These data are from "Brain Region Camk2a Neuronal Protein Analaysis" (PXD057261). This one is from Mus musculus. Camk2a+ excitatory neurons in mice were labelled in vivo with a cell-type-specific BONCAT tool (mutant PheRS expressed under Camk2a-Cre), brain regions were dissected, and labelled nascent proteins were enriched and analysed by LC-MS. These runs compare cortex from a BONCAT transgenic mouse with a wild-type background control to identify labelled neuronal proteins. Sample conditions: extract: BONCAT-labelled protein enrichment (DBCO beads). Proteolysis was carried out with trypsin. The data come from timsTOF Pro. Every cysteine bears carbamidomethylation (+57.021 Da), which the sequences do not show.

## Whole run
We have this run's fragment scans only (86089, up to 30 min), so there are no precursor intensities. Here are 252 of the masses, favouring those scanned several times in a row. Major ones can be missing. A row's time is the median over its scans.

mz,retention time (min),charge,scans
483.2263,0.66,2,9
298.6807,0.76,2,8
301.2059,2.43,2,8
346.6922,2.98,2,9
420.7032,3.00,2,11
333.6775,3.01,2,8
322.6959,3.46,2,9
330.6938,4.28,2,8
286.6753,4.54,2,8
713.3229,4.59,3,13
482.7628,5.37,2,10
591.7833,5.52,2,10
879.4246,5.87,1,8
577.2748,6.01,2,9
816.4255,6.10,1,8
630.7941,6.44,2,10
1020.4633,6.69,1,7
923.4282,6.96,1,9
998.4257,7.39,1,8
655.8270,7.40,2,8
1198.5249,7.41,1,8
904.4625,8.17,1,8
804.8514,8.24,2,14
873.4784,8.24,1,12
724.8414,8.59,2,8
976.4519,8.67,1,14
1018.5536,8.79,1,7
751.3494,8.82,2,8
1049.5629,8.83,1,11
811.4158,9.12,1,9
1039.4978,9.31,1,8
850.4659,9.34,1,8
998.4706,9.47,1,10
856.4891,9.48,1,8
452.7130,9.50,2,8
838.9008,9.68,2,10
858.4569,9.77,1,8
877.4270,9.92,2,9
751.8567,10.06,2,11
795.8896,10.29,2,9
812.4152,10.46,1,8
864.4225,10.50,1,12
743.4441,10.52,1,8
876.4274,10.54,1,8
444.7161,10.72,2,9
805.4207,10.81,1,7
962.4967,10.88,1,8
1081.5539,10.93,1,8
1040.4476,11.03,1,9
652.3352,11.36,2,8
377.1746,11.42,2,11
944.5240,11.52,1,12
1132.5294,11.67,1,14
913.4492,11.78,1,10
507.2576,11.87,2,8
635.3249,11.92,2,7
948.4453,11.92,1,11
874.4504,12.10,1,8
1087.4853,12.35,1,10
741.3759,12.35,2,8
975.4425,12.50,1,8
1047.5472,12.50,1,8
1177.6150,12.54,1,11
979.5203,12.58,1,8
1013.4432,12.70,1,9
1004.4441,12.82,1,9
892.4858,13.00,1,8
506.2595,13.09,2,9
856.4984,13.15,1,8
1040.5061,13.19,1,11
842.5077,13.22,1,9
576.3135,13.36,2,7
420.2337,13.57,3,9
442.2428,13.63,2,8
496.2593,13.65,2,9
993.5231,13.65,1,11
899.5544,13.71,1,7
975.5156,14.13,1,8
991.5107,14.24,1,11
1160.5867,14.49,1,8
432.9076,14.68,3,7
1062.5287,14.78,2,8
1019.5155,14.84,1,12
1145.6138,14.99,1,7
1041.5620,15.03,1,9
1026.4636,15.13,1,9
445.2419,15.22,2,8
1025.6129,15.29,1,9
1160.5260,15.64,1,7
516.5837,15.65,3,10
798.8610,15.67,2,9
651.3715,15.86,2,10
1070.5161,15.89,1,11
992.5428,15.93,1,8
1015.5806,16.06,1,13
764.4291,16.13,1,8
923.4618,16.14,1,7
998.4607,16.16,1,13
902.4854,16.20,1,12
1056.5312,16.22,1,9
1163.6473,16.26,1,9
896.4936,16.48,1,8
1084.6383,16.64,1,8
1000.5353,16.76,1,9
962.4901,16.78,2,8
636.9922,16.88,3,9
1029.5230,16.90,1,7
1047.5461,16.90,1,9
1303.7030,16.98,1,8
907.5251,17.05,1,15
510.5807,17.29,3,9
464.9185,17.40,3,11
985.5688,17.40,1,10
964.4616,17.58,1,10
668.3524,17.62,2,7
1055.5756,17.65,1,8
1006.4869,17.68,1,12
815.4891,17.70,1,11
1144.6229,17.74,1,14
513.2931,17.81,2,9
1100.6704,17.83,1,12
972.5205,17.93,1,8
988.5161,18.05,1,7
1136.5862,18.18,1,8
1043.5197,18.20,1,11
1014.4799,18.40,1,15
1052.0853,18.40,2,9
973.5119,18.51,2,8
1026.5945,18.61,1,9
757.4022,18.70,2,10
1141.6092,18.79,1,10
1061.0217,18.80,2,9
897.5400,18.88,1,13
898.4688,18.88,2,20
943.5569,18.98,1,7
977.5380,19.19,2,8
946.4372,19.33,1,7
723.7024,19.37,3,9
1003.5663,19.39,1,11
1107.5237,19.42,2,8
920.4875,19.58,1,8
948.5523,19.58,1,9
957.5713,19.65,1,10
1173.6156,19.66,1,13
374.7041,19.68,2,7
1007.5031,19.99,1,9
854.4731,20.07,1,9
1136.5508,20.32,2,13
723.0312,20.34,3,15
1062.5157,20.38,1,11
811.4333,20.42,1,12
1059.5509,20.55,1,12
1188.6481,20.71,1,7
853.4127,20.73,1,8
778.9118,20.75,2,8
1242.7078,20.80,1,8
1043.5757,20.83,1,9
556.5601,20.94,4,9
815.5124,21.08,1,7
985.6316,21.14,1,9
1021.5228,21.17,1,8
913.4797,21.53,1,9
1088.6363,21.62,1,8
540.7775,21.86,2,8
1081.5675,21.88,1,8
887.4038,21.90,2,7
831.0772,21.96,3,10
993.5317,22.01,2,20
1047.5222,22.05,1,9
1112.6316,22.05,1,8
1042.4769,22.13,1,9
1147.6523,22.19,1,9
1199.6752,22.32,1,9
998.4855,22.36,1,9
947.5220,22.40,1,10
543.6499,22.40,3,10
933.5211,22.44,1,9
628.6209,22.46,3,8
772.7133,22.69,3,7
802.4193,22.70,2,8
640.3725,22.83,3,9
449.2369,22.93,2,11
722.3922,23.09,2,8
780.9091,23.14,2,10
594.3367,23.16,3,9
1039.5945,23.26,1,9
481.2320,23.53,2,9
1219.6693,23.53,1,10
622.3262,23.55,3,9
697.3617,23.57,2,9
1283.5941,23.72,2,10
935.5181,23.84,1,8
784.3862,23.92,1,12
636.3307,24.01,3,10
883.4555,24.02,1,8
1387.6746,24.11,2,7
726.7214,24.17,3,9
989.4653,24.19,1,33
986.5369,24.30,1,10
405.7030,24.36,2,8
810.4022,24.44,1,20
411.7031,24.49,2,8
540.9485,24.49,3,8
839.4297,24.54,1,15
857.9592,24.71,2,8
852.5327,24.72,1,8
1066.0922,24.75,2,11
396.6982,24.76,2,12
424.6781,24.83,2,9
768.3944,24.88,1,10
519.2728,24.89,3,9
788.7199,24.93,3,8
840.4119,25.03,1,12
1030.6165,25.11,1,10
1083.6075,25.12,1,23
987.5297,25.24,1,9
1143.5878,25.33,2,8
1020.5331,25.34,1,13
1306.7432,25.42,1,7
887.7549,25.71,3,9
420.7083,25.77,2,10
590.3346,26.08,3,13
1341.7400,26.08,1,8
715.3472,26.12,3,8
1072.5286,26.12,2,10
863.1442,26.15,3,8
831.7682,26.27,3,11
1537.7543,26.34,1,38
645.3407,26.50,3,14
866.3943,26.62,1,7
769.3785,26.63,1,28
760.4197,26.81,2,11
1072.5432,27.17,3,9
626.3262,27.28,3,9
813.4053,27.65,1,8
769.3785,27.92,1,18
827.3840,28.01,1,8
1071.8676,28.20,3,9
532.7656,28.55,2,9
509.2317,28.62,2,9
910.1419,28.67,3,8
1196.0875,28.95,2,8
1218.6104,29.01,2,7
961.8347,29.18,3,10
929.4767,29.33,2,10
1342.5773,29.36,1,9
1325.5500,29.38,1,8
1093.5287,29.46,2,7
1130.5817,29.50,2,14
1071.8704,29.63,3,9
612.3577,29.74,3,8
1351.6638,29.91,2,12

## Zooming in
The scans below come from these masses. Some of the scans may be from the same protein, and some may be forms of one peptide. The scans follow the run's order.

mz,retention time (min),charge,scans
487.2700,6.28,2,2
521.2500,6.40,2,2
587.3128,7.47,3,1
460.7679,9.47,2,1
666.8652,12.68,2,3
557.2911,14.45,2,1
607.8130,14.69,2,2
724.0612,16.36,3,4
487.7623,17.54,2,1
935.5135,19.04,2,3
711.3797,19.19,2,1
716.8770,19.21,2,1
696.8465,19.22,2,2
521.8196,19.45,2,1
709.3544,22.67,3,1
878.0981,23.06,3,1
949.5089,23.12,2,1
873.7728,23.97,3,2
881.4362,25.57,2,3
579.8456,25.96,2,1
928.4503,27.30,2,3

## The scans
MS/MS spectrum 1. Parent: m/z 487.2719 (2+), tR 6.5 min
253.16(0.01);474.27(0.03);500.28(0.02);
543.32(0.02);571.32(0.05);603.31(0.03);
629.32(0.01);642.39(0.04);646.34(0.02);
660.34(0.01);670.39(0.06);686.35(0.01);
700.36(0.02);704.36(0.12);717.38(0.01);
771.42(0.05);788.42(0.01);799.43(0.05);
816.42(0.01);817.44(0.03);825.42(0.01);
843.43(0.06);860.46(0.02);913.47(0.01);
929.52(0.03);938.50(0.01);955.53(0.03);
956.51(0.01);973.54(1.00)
Peptide: LRTEAVER, probability 99%
Peak labels: prec (973.54); y6 (704.36); y7-NH3 (843.43); b6 (670.39); b7 (799.43); b5 (571.32); a6 (642.39); y5 (603.31); y4 (474.27); b4 (500.28); y7 (860.46); y6-H2O (686.35); b2-NH3 (253.16)

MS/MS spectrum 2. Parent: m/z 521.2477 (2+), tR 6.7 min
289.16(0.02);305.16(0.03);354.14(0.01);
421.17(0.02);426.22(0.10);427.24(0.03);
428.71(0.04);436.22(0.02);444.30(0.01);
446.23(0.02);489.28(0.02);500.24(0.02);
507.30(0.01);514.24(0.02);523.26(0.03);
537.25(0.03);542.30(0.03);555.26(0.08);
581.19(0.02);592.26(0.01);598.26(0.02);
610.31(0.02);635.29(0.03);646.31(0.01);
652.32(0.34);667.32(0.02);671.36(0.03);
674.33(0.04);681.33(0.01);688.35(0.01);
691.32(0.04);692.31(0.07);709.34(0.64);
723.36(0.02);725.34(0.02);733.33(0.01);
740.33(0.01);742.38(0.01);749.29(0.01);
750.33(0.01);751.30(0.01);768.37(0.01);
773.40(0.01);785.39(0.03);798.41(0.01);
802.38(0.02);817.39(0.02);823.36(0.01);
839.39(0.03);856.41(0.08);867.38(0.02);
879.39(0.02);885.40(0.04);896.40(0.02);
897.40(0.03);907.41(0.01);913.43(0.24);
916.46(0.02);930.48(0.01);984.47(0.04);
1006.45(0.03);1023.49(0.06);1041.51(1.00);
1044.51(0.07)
Peptide: GAGFGPEHNR, probability 99%
Peak labels: y6 (709.34); y5 (652.32); y8 (913.43); y3 (426.22); y7 (856.41); y4 (555.26); y6-NH3 (692.31); y6-H2O (691.32); y7^2+ (428.71); y9 (984.47); y5-NH3 (635.29); y7-NH3 (839.39); y4-H2O (537.25); y8-NH3 (896.40); b7-H2O (598.26); y2 (289.16); b9 (867.38)

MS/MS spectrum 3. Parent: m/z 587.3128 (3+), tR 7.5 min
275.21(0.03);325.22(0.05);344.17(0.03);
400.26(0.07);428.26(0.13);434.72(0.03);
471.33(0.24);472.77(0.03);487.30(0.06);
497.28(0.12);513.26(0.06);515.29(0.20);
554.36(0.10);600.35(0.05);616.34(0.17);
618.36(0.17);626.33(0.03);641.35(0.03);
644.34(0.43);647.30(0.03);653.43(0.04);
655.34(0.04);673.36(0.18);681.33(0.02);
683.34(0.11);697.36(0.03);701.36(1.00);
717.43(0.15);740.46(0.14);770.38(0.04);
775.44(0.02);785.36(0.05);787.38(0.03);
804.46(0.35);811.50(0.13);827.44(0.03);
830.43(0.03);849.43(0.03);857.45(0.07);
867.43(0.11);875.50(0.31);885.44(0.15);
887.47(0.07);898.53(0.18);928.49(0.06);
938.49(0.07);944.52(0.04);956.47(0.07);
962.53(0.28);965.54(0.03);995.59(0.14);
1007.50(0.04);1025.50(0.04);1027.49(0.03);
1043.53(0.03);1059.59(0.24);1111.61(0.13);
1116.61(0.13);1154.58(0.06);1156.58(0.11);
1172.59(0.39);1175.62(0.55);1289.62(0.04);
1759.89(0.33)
Peptide: RATVSEGPSASVM[Oxidation]PVKK, probability 90%
Peak labels: b7 (701.36); b6 (644.34); y7 (804.46); y8 (875.50); y9 (962.53); y10 (1059.59); y4 (471.33); b5 (515.29); a7 (673.36); y9-CH4SO (898.53); a6 (616.34); y5 (618.36); y6 (717.43); b9 (885.44); y7-CH4SO (740.46); y10-CH4SO (995.59); b4 (428.26); y8-CH4SO (811.50); y11 (1116.61); b5-H2O (497.28); b7-H2O (683.34); b9-H2O (867.43); a9 (857.45); b10 (956.47); b11-H2O^2+ (513.26); a5 (487.30); b13 (1289.62); y6-CH4SO (653.43); y9-H2O (944.52); b11-H2O (1025.50); b6-H2O (626.33); y2 (275.21); y9-H2O^2+ (472.77)

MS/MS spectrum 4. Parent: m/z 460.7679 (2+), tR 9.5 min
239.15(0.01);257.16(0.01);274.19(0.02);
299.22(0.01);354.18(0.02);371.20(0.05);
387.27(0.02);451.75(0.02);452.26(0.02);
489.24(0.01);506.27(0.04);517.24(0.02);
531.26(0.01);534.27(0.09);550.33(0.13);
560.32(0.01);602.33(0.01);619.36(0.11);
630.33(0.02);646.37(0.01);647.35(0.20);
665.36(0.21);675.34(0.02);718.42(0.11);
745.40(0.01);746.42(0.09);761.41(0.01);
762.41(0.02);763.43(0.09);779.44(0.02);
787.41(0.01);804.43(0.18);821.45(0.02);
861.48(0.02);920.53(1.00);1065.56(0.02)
Peptide: VRDYLVR, probability 99%
Peak labels: prec (920.53); y5 (665.36); b5 (647.35); y6-NH3 (804.43); y4 (550.33); a6 (718.42); a5 (619.36); b4 (534.27); b6 (746.42); b3 (371.20); a4 (506.27); prec-NH3^2+ (452.26); b4-NH3 (517.24); b5-NH3 (630.33); y3 (387.27); b3-NH3 (354.18); y2 (274.19); y2-NH3 (257.16); b2-NH3 (239.15)

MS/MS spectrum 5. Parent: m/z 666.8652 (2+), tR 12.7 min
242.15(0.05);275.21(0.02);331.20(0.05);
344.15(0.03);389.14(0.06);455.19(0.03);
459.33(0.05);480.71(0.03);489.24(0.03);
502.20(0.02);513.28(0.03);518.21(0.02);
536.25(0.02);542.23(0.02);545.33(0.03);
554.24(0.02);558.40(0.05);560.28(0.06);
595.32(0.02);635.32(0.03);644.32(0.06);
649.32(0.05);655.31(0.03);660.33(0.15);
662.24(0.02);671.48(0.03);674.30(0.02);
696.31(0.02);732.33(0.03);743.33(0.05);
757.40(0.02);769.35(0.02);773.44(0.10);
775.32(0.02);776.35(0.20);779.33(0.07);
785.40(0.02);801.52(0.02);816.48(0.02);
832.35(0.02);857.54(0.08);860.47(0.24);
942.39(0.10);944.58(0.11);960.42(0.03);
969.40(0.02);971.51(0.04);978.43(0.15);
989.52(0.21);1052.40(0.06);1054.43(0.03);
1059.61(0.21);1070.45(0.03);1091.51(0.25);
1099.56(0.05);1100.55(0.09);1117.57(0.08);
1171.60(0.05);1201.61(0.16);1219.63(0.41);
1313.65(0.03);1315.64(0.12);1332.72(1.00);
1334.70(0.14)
Peptide: LCDSGELVAIKK, probability 99%
Peak labels: prec (1332.72); y11 (1219.63); y10 (1059.61); y11-H2O (1201.61); y9 (944.58); y8 (857.54); b3 (389.14); y5 (558.40); y4 (459.33); y6 (671.48); b6 (662.24); y2 (275.21); b7 (775.32)
Likely also present: GSAQESLDTISPK/2 at m/z 666.84, with y3 (331.20); b4 (344.15); y5 (545.33); y7 (773.44); y8 (860.47); y9 (989.52); y10 (1117.57)

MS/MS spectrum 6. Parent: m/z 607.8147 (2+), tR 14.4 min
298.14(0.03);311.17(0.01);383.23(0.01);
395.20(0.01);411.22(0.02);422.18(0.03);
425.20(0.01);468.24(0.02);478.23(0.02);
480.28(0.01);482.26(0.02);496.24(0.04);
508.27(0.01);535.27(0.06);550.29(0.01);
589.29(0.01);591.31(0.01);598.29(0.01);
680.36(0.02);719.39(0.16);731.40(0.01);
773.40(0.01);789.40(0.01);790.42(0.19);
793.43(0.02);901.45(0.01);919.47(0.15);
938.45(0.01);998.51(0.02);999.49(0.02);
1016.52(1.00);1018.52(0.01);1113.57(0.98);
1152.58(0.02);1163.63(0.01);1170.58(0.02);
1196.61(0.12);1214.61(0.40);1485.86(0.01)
Peptide: TPPEAIALCSR, probability 99%
Peak labels: y9 (1016.52); y10 (1113.57); prec (1214.61); y7 (790.42); y6 (719.39); y8 (919.47); y4 (535.27); b5 (496.24); y3 (422.18); y9-H2O (998.51); PEAIA internal (482.26); a5 (468.24); b5-H2O (478.23); b7 (680.36); b8 (793.43); y9-NH3 (999.49); y7-NH3 (773.40); y8-H2O (901.45); PPEA internal (395.20); PPEAI internal (508.27); b4 (425.20); b6-H2O (591.31); y5-NH3 (589.29)

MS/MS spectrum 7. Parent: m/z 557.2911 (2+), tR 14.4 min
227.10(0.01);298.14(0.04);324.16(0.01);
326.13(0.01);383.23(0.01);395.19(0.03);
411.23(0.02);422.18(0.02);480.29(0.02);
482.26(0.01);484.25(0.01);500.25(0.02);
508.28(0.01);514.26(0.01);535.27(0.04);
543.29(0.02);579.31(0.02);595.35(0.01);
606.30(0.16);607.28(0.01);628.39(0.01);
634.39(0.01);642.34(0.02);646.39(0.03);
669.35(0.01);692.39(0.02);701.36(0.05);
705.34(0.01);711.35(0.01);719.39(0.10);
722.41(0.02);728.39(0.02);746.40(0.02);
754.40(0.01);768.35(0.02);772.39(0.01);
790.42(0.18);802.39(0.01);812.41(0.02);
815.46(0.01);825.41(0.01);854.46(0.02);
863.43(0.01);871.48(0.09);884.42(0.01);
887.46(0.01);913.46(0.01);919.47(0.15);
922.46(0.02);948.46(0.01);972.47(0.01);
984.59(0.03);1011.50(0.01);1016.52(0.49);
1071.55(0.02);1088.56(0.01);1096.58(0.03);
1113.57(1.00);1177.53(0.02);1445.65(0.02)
Against scan 6, this peptide measures about 101.05 Da lighter. The peaks in common include scan 6's y3, y4, y6, y7, y8 and y9. Shifted by that mass: that scan's b4 to 324.16 (b3 here), b5 to 395.19 (b4 here), b7 to 579.31 (b6 here), b8 to 692.39 (b7 here).
Peptide: PPEAIALCSR, probability 99%
Peak labels: prec (1113.57); y9 (1016.52); y7 (790.42); y5 (606.30); y8 (919.47); y6 (719.39); y4 (535.27); PEA internal (298.14); b4 (395.19); PEAI internal (411.23); b6 (579.31); b7 (692.39); y9-NH3^2+ (500.25); y3 (422.18); PEAIA internal (482.26); b3 (324.16); b5 (508.28)

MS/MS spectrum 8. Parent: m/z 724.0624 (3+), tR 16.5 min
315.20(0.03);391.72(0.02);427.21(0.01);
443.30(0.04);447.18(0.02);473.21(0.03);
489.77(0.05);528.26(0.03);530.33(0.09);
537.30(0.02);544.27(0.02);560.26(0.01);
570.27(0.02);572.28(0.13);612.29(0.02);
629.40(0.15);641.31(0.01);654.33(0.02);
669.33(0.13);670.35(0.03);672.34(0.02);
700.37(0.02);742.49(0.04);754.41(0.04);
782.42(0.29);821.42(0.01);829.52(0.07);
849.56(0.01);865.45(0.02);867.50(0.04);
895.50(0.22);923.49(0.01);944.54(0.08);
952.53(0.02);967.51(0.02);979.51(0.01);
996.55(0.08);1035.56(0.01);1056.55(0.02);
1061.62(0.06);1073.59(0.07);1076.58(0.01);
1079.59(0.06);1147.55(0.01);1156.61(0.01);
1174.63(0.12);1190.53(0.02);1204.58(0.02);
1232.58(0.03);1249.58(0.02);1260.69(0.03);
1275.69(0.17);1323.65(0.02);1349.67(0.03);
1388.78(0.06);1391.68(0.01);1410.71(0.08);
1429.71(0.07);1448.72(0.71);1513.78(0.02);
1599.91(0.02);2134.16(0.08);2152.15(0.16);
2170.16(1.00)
Peptide: GSRGDVPILTTEDSIVSKPAK, probability 99%
Peak labels: b8 (782.42); b9 (895.50); y12 (1275.69); y6 (629.40); b7 (669.33); b6 (572.28); y11 (1174.63); y5 (530.33); y9 (944.54); b10 (996.55); y8 (829.52); y10 (1073.59); y13 (1388.78); b11-H2O (1079.59); b10-H2O^2+ (489.77); y7 (742.49); y4 (443.30); b5 (473.21); y3 (315.20); y10-NH3 (1056.55); b13-H2O (1323.65); y10^2+ (537.30); b8^2+ (391.72)

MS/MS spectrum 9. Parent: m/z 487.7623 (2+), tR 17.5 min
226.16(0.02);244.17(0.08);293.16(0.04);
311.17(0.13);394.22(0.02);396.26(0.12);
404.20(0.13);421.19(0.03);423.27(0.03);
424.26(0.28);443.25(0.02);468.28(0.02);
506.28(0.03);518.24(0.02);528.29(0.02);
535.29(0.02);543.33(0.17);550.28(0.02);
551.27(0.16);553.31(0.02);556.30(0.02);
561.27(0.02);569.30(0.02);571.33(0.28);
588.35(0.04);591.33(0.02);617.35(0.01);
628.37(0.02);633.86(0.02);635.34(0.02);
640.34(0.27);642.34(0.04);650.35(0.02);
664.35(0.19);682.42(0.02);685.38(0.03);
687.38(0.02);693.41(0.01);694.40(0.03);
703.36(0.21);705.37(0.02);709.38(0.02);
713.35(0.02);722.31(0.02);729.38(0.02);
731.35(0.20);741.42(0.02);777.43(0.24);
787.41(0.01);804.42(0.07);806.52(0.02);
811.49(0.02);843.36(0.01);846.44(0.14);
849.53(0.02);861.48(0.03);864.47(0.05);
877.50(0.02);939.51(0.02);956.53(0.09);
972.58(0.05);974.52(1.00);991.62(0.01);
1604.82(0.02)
Peptide: QS[Dehydrated]LLFCPK, probability 45%
Peak labels: prec (974.52); b4 (424.26); b5 (571.33); y6 (777.43); a6 (703.36); b6 (731.35); y5 (664.35); a5 (543.33); y4 (551.27); b3 (311.17); y3 (404.20); a4 (396.26); y2 (244.17); b3-H2O (293.16); y2-H2O (226.16); b6-H2O (713.35); b5-H2O (553.31)

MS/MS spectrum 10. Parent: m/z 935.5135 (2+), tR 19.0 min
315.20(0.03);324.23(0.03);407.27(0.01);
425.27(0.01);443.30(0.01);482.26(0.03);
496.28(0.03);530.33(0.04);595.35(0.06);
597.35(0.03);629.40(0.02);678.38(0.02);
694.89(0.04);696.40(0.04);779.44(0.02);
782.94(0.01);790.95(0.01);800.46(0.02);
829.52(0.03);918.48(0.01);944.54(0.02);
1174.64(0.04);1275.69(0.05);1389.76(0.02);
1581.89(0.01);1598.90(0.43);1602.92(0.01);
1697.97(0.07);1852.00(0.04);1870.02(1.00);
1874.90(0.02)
Relative to scan 8, the neutral mass is about 300.15 Da lighter. Recurring here: that scan's y3, y4, y5, y6, y8, y9, y11 and y12. Moved by the same mass: scan 8's b8 to 482.26 (b5 here), b9 to 595.35 (b6 here), b10 to 696.40 (b7 here).
Peptide: GDVPILTTEDSIVSKPAK, probability 99%
Peak labels: prec (1870.02); y15 (1598.90); y16 (1697.97); b6 (595.35); y12 (1275.69); y13^2+ (694.89); y11 (1174.64); y5 (530.33); b7 (696.40); b5 (482.26); y8 (829.52); y3 (315.20); PIL internal (324.23); y9 (944.54); y6 (629.40); b8-H2O (779.44); b7-H2O (678.38); y4 (443.30); y15-H2O^2+ (790.95); y15-NH3 (1581.89)

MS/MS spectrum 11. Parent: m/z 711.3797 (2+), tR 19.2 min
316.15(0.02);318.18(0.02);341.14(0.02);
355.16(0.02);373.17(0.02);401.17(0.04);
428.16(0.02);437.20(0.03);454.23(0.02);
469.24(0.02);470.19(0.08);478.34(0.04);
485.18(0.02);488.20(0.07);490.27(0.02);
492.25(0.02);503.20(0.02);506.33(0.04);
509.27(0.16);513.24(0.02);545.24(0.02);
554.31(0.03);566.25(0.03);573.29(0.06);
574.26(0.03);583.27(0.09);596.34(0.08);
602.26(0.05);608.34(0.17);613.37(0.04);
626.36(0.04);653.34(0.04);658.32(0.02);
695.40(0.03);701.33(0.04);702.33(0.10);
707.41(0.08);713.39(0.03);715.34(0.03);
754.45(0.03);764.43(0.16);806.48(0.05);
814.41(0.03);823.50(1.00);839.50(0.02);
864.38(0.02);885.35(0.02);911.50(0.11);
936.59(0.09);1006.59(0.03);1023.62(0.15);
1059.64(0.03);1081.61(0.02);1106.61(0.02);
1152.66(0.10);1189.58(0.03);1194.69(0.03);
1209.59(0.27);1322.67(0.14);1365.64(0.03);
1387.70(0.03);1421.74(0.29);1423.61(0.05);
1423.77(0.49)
Peptide: VIGN[Ammonia-loss]GSFGVVYQAK, probability 70%
Peak labels: prec (1421.74); y12 (1209.59); y5 (608.34); y7 (764.43); y4 (509.27); y13 (1322.67); y8 (911.50); y6 (707.41); b8 (715.34); b9 (814.41); y4-NH3 (492.25); b7 (658.32); VVYQ internal (490.27)

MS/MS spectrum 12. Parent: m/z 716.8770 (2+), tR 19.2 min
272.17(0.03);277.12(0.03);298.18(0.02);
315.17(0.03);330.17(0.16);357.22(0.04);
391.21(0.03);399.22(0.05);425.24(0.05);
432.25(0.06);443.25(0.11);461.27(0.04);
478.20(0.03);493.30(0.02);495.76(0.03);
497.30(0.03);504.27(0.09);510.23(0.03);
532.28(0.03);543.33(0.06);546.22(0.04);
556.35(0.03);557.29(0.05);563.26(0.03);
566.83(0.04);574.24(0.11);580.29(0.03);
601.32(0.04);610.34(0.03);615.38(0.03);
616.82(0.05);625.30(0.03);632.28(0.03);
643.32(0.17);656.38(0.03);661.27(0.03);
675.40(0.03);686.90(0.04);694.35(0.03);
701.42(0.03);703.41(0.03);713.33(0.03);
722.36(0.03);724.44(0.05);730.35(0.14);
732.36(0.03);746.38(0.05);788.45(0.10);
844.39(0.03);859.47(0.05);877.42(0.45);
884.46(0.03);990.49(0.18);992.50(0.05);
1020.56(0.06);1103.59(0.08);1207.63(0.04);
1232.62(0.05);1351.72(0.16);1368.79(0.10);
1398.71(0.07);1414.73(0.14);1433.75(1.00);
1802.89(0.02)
Peptide: SLELLFSSSHNAK, probability 99%
Peak labels: y8 (877.42); y9 (990.49); y6 (643.32); b3 (330.17); y7 (730.35); b4 (443.25); y10 (1103.59); b8-H2O (859.47); y11 (1232.62); y11^2+ (616.82); b4-H2O (425.24); y7-NH3 (713.33); y3-NH3 (315.17); y6-H2O (625.30); b6 (703.41); y9^2+ (495.76)

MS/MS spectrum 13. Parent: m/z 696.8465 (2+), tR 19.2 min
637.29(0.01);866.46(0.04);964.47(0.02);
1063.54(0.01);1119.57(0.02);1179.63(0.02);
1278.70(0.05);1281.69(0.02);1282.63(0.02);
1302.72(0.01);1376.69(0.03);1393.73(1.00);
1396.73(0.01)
Peptide: no reliable match

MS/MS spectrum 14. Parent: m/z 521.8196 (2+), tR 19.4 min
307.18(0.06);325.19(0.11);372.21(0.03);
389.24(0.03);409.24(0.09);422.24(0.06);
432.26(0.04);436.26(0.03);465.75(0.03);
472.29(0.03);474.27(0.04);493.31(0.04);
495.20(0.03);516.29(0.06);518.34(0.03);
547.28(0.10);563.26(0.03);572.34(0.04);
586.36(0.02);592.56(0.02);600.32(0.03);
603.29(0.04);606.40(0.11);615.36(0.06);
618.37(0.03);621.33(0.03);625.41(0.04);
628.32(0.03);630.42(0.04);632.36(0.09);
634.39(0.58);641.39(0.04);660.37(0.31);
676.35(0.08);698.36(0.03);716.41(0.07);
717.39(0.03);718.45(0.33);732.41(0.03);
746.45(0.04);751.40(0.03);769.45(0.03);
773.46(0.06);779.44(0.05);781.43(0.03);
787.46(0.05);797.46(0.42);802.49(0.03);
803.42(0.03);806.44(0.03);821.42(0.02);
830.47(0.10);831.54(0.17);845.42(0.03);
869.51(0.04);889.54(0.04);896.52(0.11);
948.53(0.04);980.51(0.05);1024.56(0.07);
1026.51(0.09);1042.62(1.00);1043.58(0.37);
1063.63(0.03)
Peptide: QT[Dehydrated]LPVIYVK, probability 85%
Peak labels: b6 (634.39); b7 (797.46); y6 (718.45); y7 (831.54); b8 (896.52); a6 (606.40); b3 (325.19); y3 (409.24); b4 (422.24); b3-H2O (307.18); b7-H2O (779.44); PVIYV internal (572.34)

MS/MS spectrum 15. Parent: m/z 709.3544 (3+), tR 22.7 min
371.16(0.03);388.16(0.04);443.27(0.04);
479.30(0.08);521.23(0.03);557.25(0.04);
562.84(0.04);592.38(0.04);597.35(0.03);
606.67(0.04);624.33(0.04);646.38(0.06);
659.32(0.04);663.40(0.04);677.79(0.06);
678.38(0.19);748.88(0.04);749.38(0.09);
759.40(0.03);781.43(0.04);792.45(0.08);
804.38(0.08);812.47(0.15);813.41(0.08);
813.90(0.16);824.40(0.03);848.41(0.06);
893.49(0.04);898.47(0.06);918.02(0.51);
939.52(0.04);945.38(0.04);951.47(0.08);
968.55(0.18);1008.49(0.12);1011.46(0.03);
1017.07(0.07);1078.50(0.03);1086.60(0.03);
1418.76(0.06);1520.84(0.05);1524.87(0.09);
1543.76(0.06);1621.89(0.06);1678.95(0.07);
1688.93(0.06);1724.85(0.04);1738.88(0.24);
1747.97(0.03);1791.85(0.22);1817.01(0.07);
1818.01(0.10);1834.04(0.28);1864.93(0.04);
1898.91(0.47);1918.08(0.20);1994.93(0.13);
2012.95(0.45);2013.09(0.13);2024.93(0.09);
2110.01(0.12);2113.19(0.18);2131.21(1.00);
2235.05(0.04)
Peptide: INCLEGSHEFFEAIGFKK, probability 99%
Peak labels: y16 (1898.91); y17 (2012.95); y15 (1738.88); y14^2+ 13C (813.90); y17-H2O (1994.93); y4 (479.30); y14^2+ (813.41); y5 (592.38); y13^2+ (748.88); y8 (939.52); b3 (388.16); y9 (1086.60)

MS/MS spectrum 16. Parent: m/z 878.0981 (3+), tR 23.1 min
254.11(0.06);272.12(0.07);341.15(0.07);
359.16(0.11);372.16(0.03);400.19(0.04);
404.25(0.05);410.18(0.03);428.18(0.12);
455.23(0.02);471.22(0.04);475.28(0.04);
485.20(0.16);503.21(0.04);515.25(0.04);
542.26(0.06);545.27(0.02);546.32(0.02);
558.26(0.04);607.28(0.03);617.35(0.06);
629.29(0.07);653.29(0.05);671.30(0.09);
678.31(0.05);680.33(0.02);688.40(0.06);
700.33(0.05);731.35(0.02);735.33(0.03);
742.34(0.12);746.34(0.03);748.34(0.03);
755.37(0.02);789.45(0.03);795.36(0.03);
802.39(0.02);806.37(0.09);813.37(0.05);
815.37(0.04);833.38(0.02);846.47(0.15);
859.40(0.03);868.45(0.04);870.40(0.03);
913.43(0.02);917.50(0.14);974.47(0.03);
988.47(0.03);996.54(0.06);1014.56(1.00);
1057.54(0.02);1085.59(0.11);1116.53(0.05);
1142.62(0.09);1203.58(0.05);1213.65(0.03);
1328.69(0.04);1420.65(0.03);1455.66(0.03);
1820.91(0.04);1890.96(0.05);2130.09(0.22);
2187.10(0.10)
Peptide: [Acetyl]-ASASSGPAAAGFSSLDAGAPAGTAAAASGIK, probability 99%
Peak labels: y12 (1014.56); y25 (2130.09); b6-H2O (485.20); y10 (846.47); y11 (917.50); b5-H2O (428.18); b9 (742.34); b4 (359.16); y13 (1085.59); y26 (2187.10); y14 (1142.62); b8 (671.30); b3 (272.12); b4-H2O (341.15); y8 (688.40); y12-H2O (996.54); b3-H2O (254.11); b8-H2O (653.29); y4 (404.25); b10 (813.37); y22 (1890.96); y16 (1328.69); b6 (503.21); y5 (475.28); y9 (789.45); y15 (1213.65); b11 (870.40); b10-H2O (795.36); y6 (546.32)

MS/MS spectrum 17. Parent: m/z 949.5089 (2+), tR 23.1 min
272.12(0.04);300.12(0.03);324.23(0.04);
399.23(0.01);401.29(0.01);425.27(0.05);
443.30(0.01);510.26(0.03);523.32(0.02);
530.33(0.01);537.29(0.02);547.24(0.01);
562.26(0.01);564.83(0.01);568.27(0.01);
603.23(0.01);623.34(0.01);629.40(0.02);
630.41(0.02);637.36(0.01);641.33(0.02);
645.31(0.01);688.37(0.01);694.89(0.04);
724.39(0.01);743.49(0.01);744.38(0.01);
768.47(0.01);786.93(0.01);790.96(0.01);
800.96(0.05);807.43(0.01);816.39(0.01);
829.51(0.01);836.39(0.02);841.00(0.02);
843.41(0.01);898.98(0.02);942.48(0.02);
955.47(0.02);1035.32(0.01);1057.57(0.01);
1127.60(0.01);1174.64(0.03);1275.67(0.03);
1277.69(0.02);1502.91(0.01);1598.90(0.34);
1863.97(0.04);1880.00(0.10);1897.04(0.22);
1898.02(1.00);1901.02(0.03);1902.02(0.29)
Compared with scan 10, this peptide measures about 27.99 Da heavier. Recurring here: scan 10's y4, y5, y6, y8, y11, y12, y13^2+ and y15. Shifted by that mass: that scan's b5 to 510.26, b6 to 623.34, b7 to 724.39.
Peptide: [Formyl]-GDVPILTTEDSIVSKPAK, probability 85%
Peak labels: prec (1898.02); y15 (1598.90); PIL internal (324.23); y13^2+ (694.89); a3 (272.12); b5 (510.26); y11 (1174.64); y12 (1275.67); b3 (300.12); y10^2+ (537.29); y6 (629.40); b6 (623.34); y5 (530.33); y15-H2O^2+ (790.96); y8 (829.51); b7 (724.39); y4 (443.30); b8-H2O (807.43)

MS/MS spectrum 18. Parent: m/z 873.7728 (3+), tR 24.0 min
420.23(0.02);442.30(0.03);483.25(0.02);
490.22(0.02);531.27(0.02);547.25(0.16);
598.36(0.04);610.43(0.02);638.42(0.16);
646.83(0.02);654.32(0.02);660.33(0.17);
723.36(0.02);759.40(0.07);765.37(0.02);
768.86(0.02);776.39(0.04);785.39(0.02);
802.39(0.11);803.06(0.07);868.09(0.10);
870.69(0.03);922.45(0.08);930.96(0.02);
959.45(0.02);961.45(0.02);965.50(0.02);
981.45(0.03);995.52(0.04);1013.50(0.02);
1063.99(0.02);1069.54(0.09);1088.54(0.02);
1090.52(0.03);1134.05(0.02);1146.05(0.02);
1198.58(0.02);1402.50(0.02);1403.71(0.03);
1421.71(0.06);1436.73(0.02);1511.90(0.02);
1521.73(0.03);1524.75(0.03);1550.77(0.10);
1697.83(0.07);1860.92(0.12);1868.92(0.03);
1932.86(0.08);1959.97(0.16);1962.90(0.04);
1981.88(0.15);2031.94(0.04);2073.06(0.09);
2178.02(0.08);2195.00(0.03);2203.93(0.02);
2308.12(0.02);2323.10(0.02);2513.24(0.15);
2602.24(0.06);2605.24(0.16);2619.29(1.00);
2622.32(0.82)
Peptide: KVTLPVPDQEGQEEFYVLGEDAR, probability 90%
Peak labels: prec (2619.29); y6 (660.33); b17 (1959.97); b6 (638.42); y5 (547.25); y17 (1981.88); b16 (1860.92); b14 (1550.77); prec-NH3^3+ (868.09); b18 (2073.06); y9 (1069.54); y8 (922.45); y19 (2178.02); b15 (1697.83); y7 (759.40); b13 (1421.71); b4 (442.30); b13-H2O (1403.71); y10 (1198.58); a6 (610.43); y20^2+ (1146.05); y4 (490.22); b16^2+ (930.96)

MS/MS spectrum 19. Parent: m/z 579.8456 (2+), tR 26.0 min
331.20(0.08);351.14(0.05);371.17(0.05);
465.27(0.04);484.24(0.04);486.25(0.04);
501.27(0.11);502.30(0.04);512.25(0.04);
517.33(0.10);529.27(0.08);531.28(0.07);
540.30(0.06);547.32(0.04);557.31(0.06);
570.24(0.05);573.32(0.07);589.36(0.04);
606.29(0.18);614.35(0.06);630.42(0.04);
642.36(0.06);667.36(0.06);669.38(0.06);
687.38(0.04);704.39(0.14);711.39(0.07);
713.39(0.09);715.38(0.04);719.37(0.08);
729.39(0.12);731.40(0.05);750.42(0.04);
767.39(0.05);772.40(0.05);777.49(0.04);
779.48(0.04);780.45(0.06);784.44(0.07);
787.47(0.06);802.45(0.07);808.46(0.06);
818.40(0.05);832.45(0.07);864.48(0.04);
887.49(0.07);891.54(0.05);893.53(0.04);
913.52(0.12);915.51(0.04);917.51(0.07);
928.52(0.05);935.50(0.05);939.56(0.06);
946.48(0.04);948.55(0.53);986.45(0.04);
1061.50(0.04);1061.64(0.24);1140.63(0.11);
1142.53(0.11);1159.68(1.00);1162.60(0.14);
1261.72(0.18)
Peptide: PLGNFLSIAVK, probability 99%
Peak labels: y9 (948.55); y10 (1061.64); b9 (913.52); b7 (729.39); y5 (517.33); b5 (529.27); b7-H2O (711.39); b6 (642.36); y8 (891.54); y6 (630.42); b5-NH3 (512.25); y7 (777.49)

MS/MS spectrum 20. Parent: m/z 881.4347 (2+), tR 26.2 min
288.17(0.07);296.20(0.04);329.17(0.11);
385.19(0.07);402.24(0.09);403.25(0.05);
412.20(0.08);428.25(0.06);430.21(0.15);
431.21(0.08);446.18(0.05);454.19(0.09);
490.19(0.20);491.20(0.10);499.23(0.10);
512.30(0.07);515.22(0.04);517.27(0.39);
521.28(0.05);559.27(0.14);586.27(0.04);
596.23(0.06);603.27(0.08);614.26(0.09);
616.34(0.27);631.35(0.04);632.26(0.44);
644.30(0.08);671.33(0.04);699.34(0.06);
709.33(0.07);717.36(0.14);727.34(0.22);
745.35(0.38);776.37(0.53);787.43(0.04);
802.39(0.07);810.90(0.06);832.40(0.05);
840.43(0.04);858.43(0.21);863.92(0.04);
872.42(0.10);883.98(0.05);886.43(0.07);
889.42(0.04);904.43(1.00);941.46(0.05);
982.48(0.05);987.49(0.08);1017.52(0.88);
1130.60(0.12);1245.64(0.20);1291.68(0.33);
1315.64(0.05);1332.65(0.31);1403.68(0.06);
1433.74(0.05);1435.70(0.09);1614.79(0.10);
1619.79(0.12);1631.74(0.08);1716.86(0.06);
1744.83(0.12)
Peptide: AAWTSDIIQCVDNIR, probability 99%
Peak labels: y7 (904.43); y8 (1017.52); y6 (776.37); b6 (632.26); y4 (517.27); b7 (745.35); y11 (1332.65); y5 (616.34); b7-H2O (727.34); b8 (858.43); y10 (1245.64); WTSD internal (490.19); b4 (430.21); y12^2+ (717.36); y13 (1619.79); y9 (1130.60); b3 (329.17); b5-H2O (499.23); prec-H2O^2+ (872.42); b6-H2O (614.26); y3 (402.24); b4-H2O (412.20); y7-H2O (886.43); y11-NH3 (1315.64); b8-H2O (840.43)

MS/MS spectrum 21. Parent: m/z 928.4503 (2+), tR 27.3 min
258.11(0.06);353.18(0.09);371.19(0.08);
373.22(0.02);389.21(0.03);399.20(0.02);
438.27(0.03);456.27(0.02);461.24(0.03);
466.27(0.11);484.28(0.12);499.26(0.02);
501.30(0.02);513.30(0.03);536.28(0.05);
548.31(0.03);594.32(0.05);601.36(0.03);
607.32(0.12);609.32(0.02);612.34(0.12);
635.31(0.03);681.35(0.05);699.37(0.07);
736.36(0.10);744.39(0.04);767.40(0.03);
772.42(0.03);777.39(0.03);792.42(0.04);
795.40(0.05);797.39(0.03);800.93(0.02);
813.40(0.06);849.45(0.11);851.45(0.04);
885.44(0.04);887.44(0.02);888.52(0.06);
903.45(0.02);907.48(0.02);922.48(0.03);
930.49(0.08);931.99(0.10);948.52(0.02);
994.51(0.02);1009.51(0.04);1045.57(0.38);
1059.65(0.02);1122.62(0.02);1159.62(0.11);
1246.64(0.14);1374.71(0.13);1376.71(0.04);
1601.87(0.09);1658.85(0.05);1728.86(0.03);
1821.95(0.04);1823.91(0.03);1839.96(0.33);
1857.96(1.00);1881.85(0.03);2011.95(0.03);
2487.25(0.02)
Peptide: unknown

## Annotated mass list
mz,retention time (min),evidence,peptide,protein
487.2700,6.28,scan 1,LRTEAVER,Ubxn6
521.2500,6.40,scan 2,GAGFGPEHNR,Ociad2
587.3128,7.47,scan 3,RATVSEGPSASVM[Oxidation]PVKK,Pip5k1a
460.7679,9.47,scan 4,VRDYLVR,Gtpbp1
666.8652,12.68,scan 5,LCDSGELVAIKK,Gsk3b
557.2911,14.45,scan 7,PPEAIALCSR,Gsk3b
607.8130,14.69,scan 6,TPPEAIALCSR,Gsk3b
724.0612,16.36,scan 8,GSRGDVPILTTEDSIVSKPAK,Mtx3
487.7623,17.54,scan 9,QS[Dehydrated]LLFCPK (only a guess),"Ociad2, if the peptide is right"
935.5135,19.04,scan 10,GDVPILTTEDSIVSKPAK,Mtx3
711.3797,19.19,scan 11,VIGN[Ammonia-loss]GSFGVVYQAK (uncertain),"Gsk3b, if the peptide is right"
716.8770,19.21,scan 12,SLELLFSSSHNAK,Rasgrf1
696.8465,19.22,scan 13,unknown,-
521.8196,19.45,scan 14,QT[Dehydrated]LPVIYVK,Gsk3b
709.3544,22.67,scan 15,INCLEGSHEFFEAIGFKK,Ubxn6
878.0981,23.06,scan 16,[Acetyl]-ASASSGPAAAGFSSLDAGAPAGTAAAASGIK,a variant or close relative of Pip5k1a
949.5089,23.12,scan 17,[Formyl]-GDVPILTTEDSIVSKPAK,Mtx3
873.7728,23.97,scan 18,KVTLPVPDQEGQEEFYVLGEDAR,Ubxn6
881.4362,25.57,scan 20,AAWTSDIIQCVDNIR,Rasgrf1
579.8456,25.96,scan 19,PLGNFLSIAVK,Gtpbp1
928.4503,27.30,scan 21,unknown,-

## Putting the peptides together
- Scans 1, 15 and 18: 3 peptides of UBX domain-containing protein 6 (Ubxn6, Q99PL6). These scans cover residues 208-247 and 306-313 of its 442 residues.
- Scans 3 and 16: 2 peptides of Phosphatidylinositol 4-phosphate 5-kinase type-1 alpha (Pip5k1a, P70182) or of its close relatives.
- Scans 4 and 19: 2 peptides of GTP-binding protein 1 (Gtpbp1, O08582). These scans cover residues 144-150 and 433-443 of its 668 residues.
- Scans 5, 6, 7 and 14: 4 peptides of Glycogen synthase kinase-3 beta (Gsk3b, Q9WV60). These scans cover residues 75-86, 151-159 and 309-319 of its 420 residues. Scan 11 may belong here too.
- Scans 8, 10 and 17: 2 peptides of Metaxin (Mtx3, D3YTP3). These scans cover residues 48-68 of its 312 residues.
- Scans 12 and 20: 2 peptides of Ras-specific guanine nucleotide-releasing factor 1 (Rasgrf1, P27671). These scans cover residues 577-591 and 697-709 of its 1262 residues.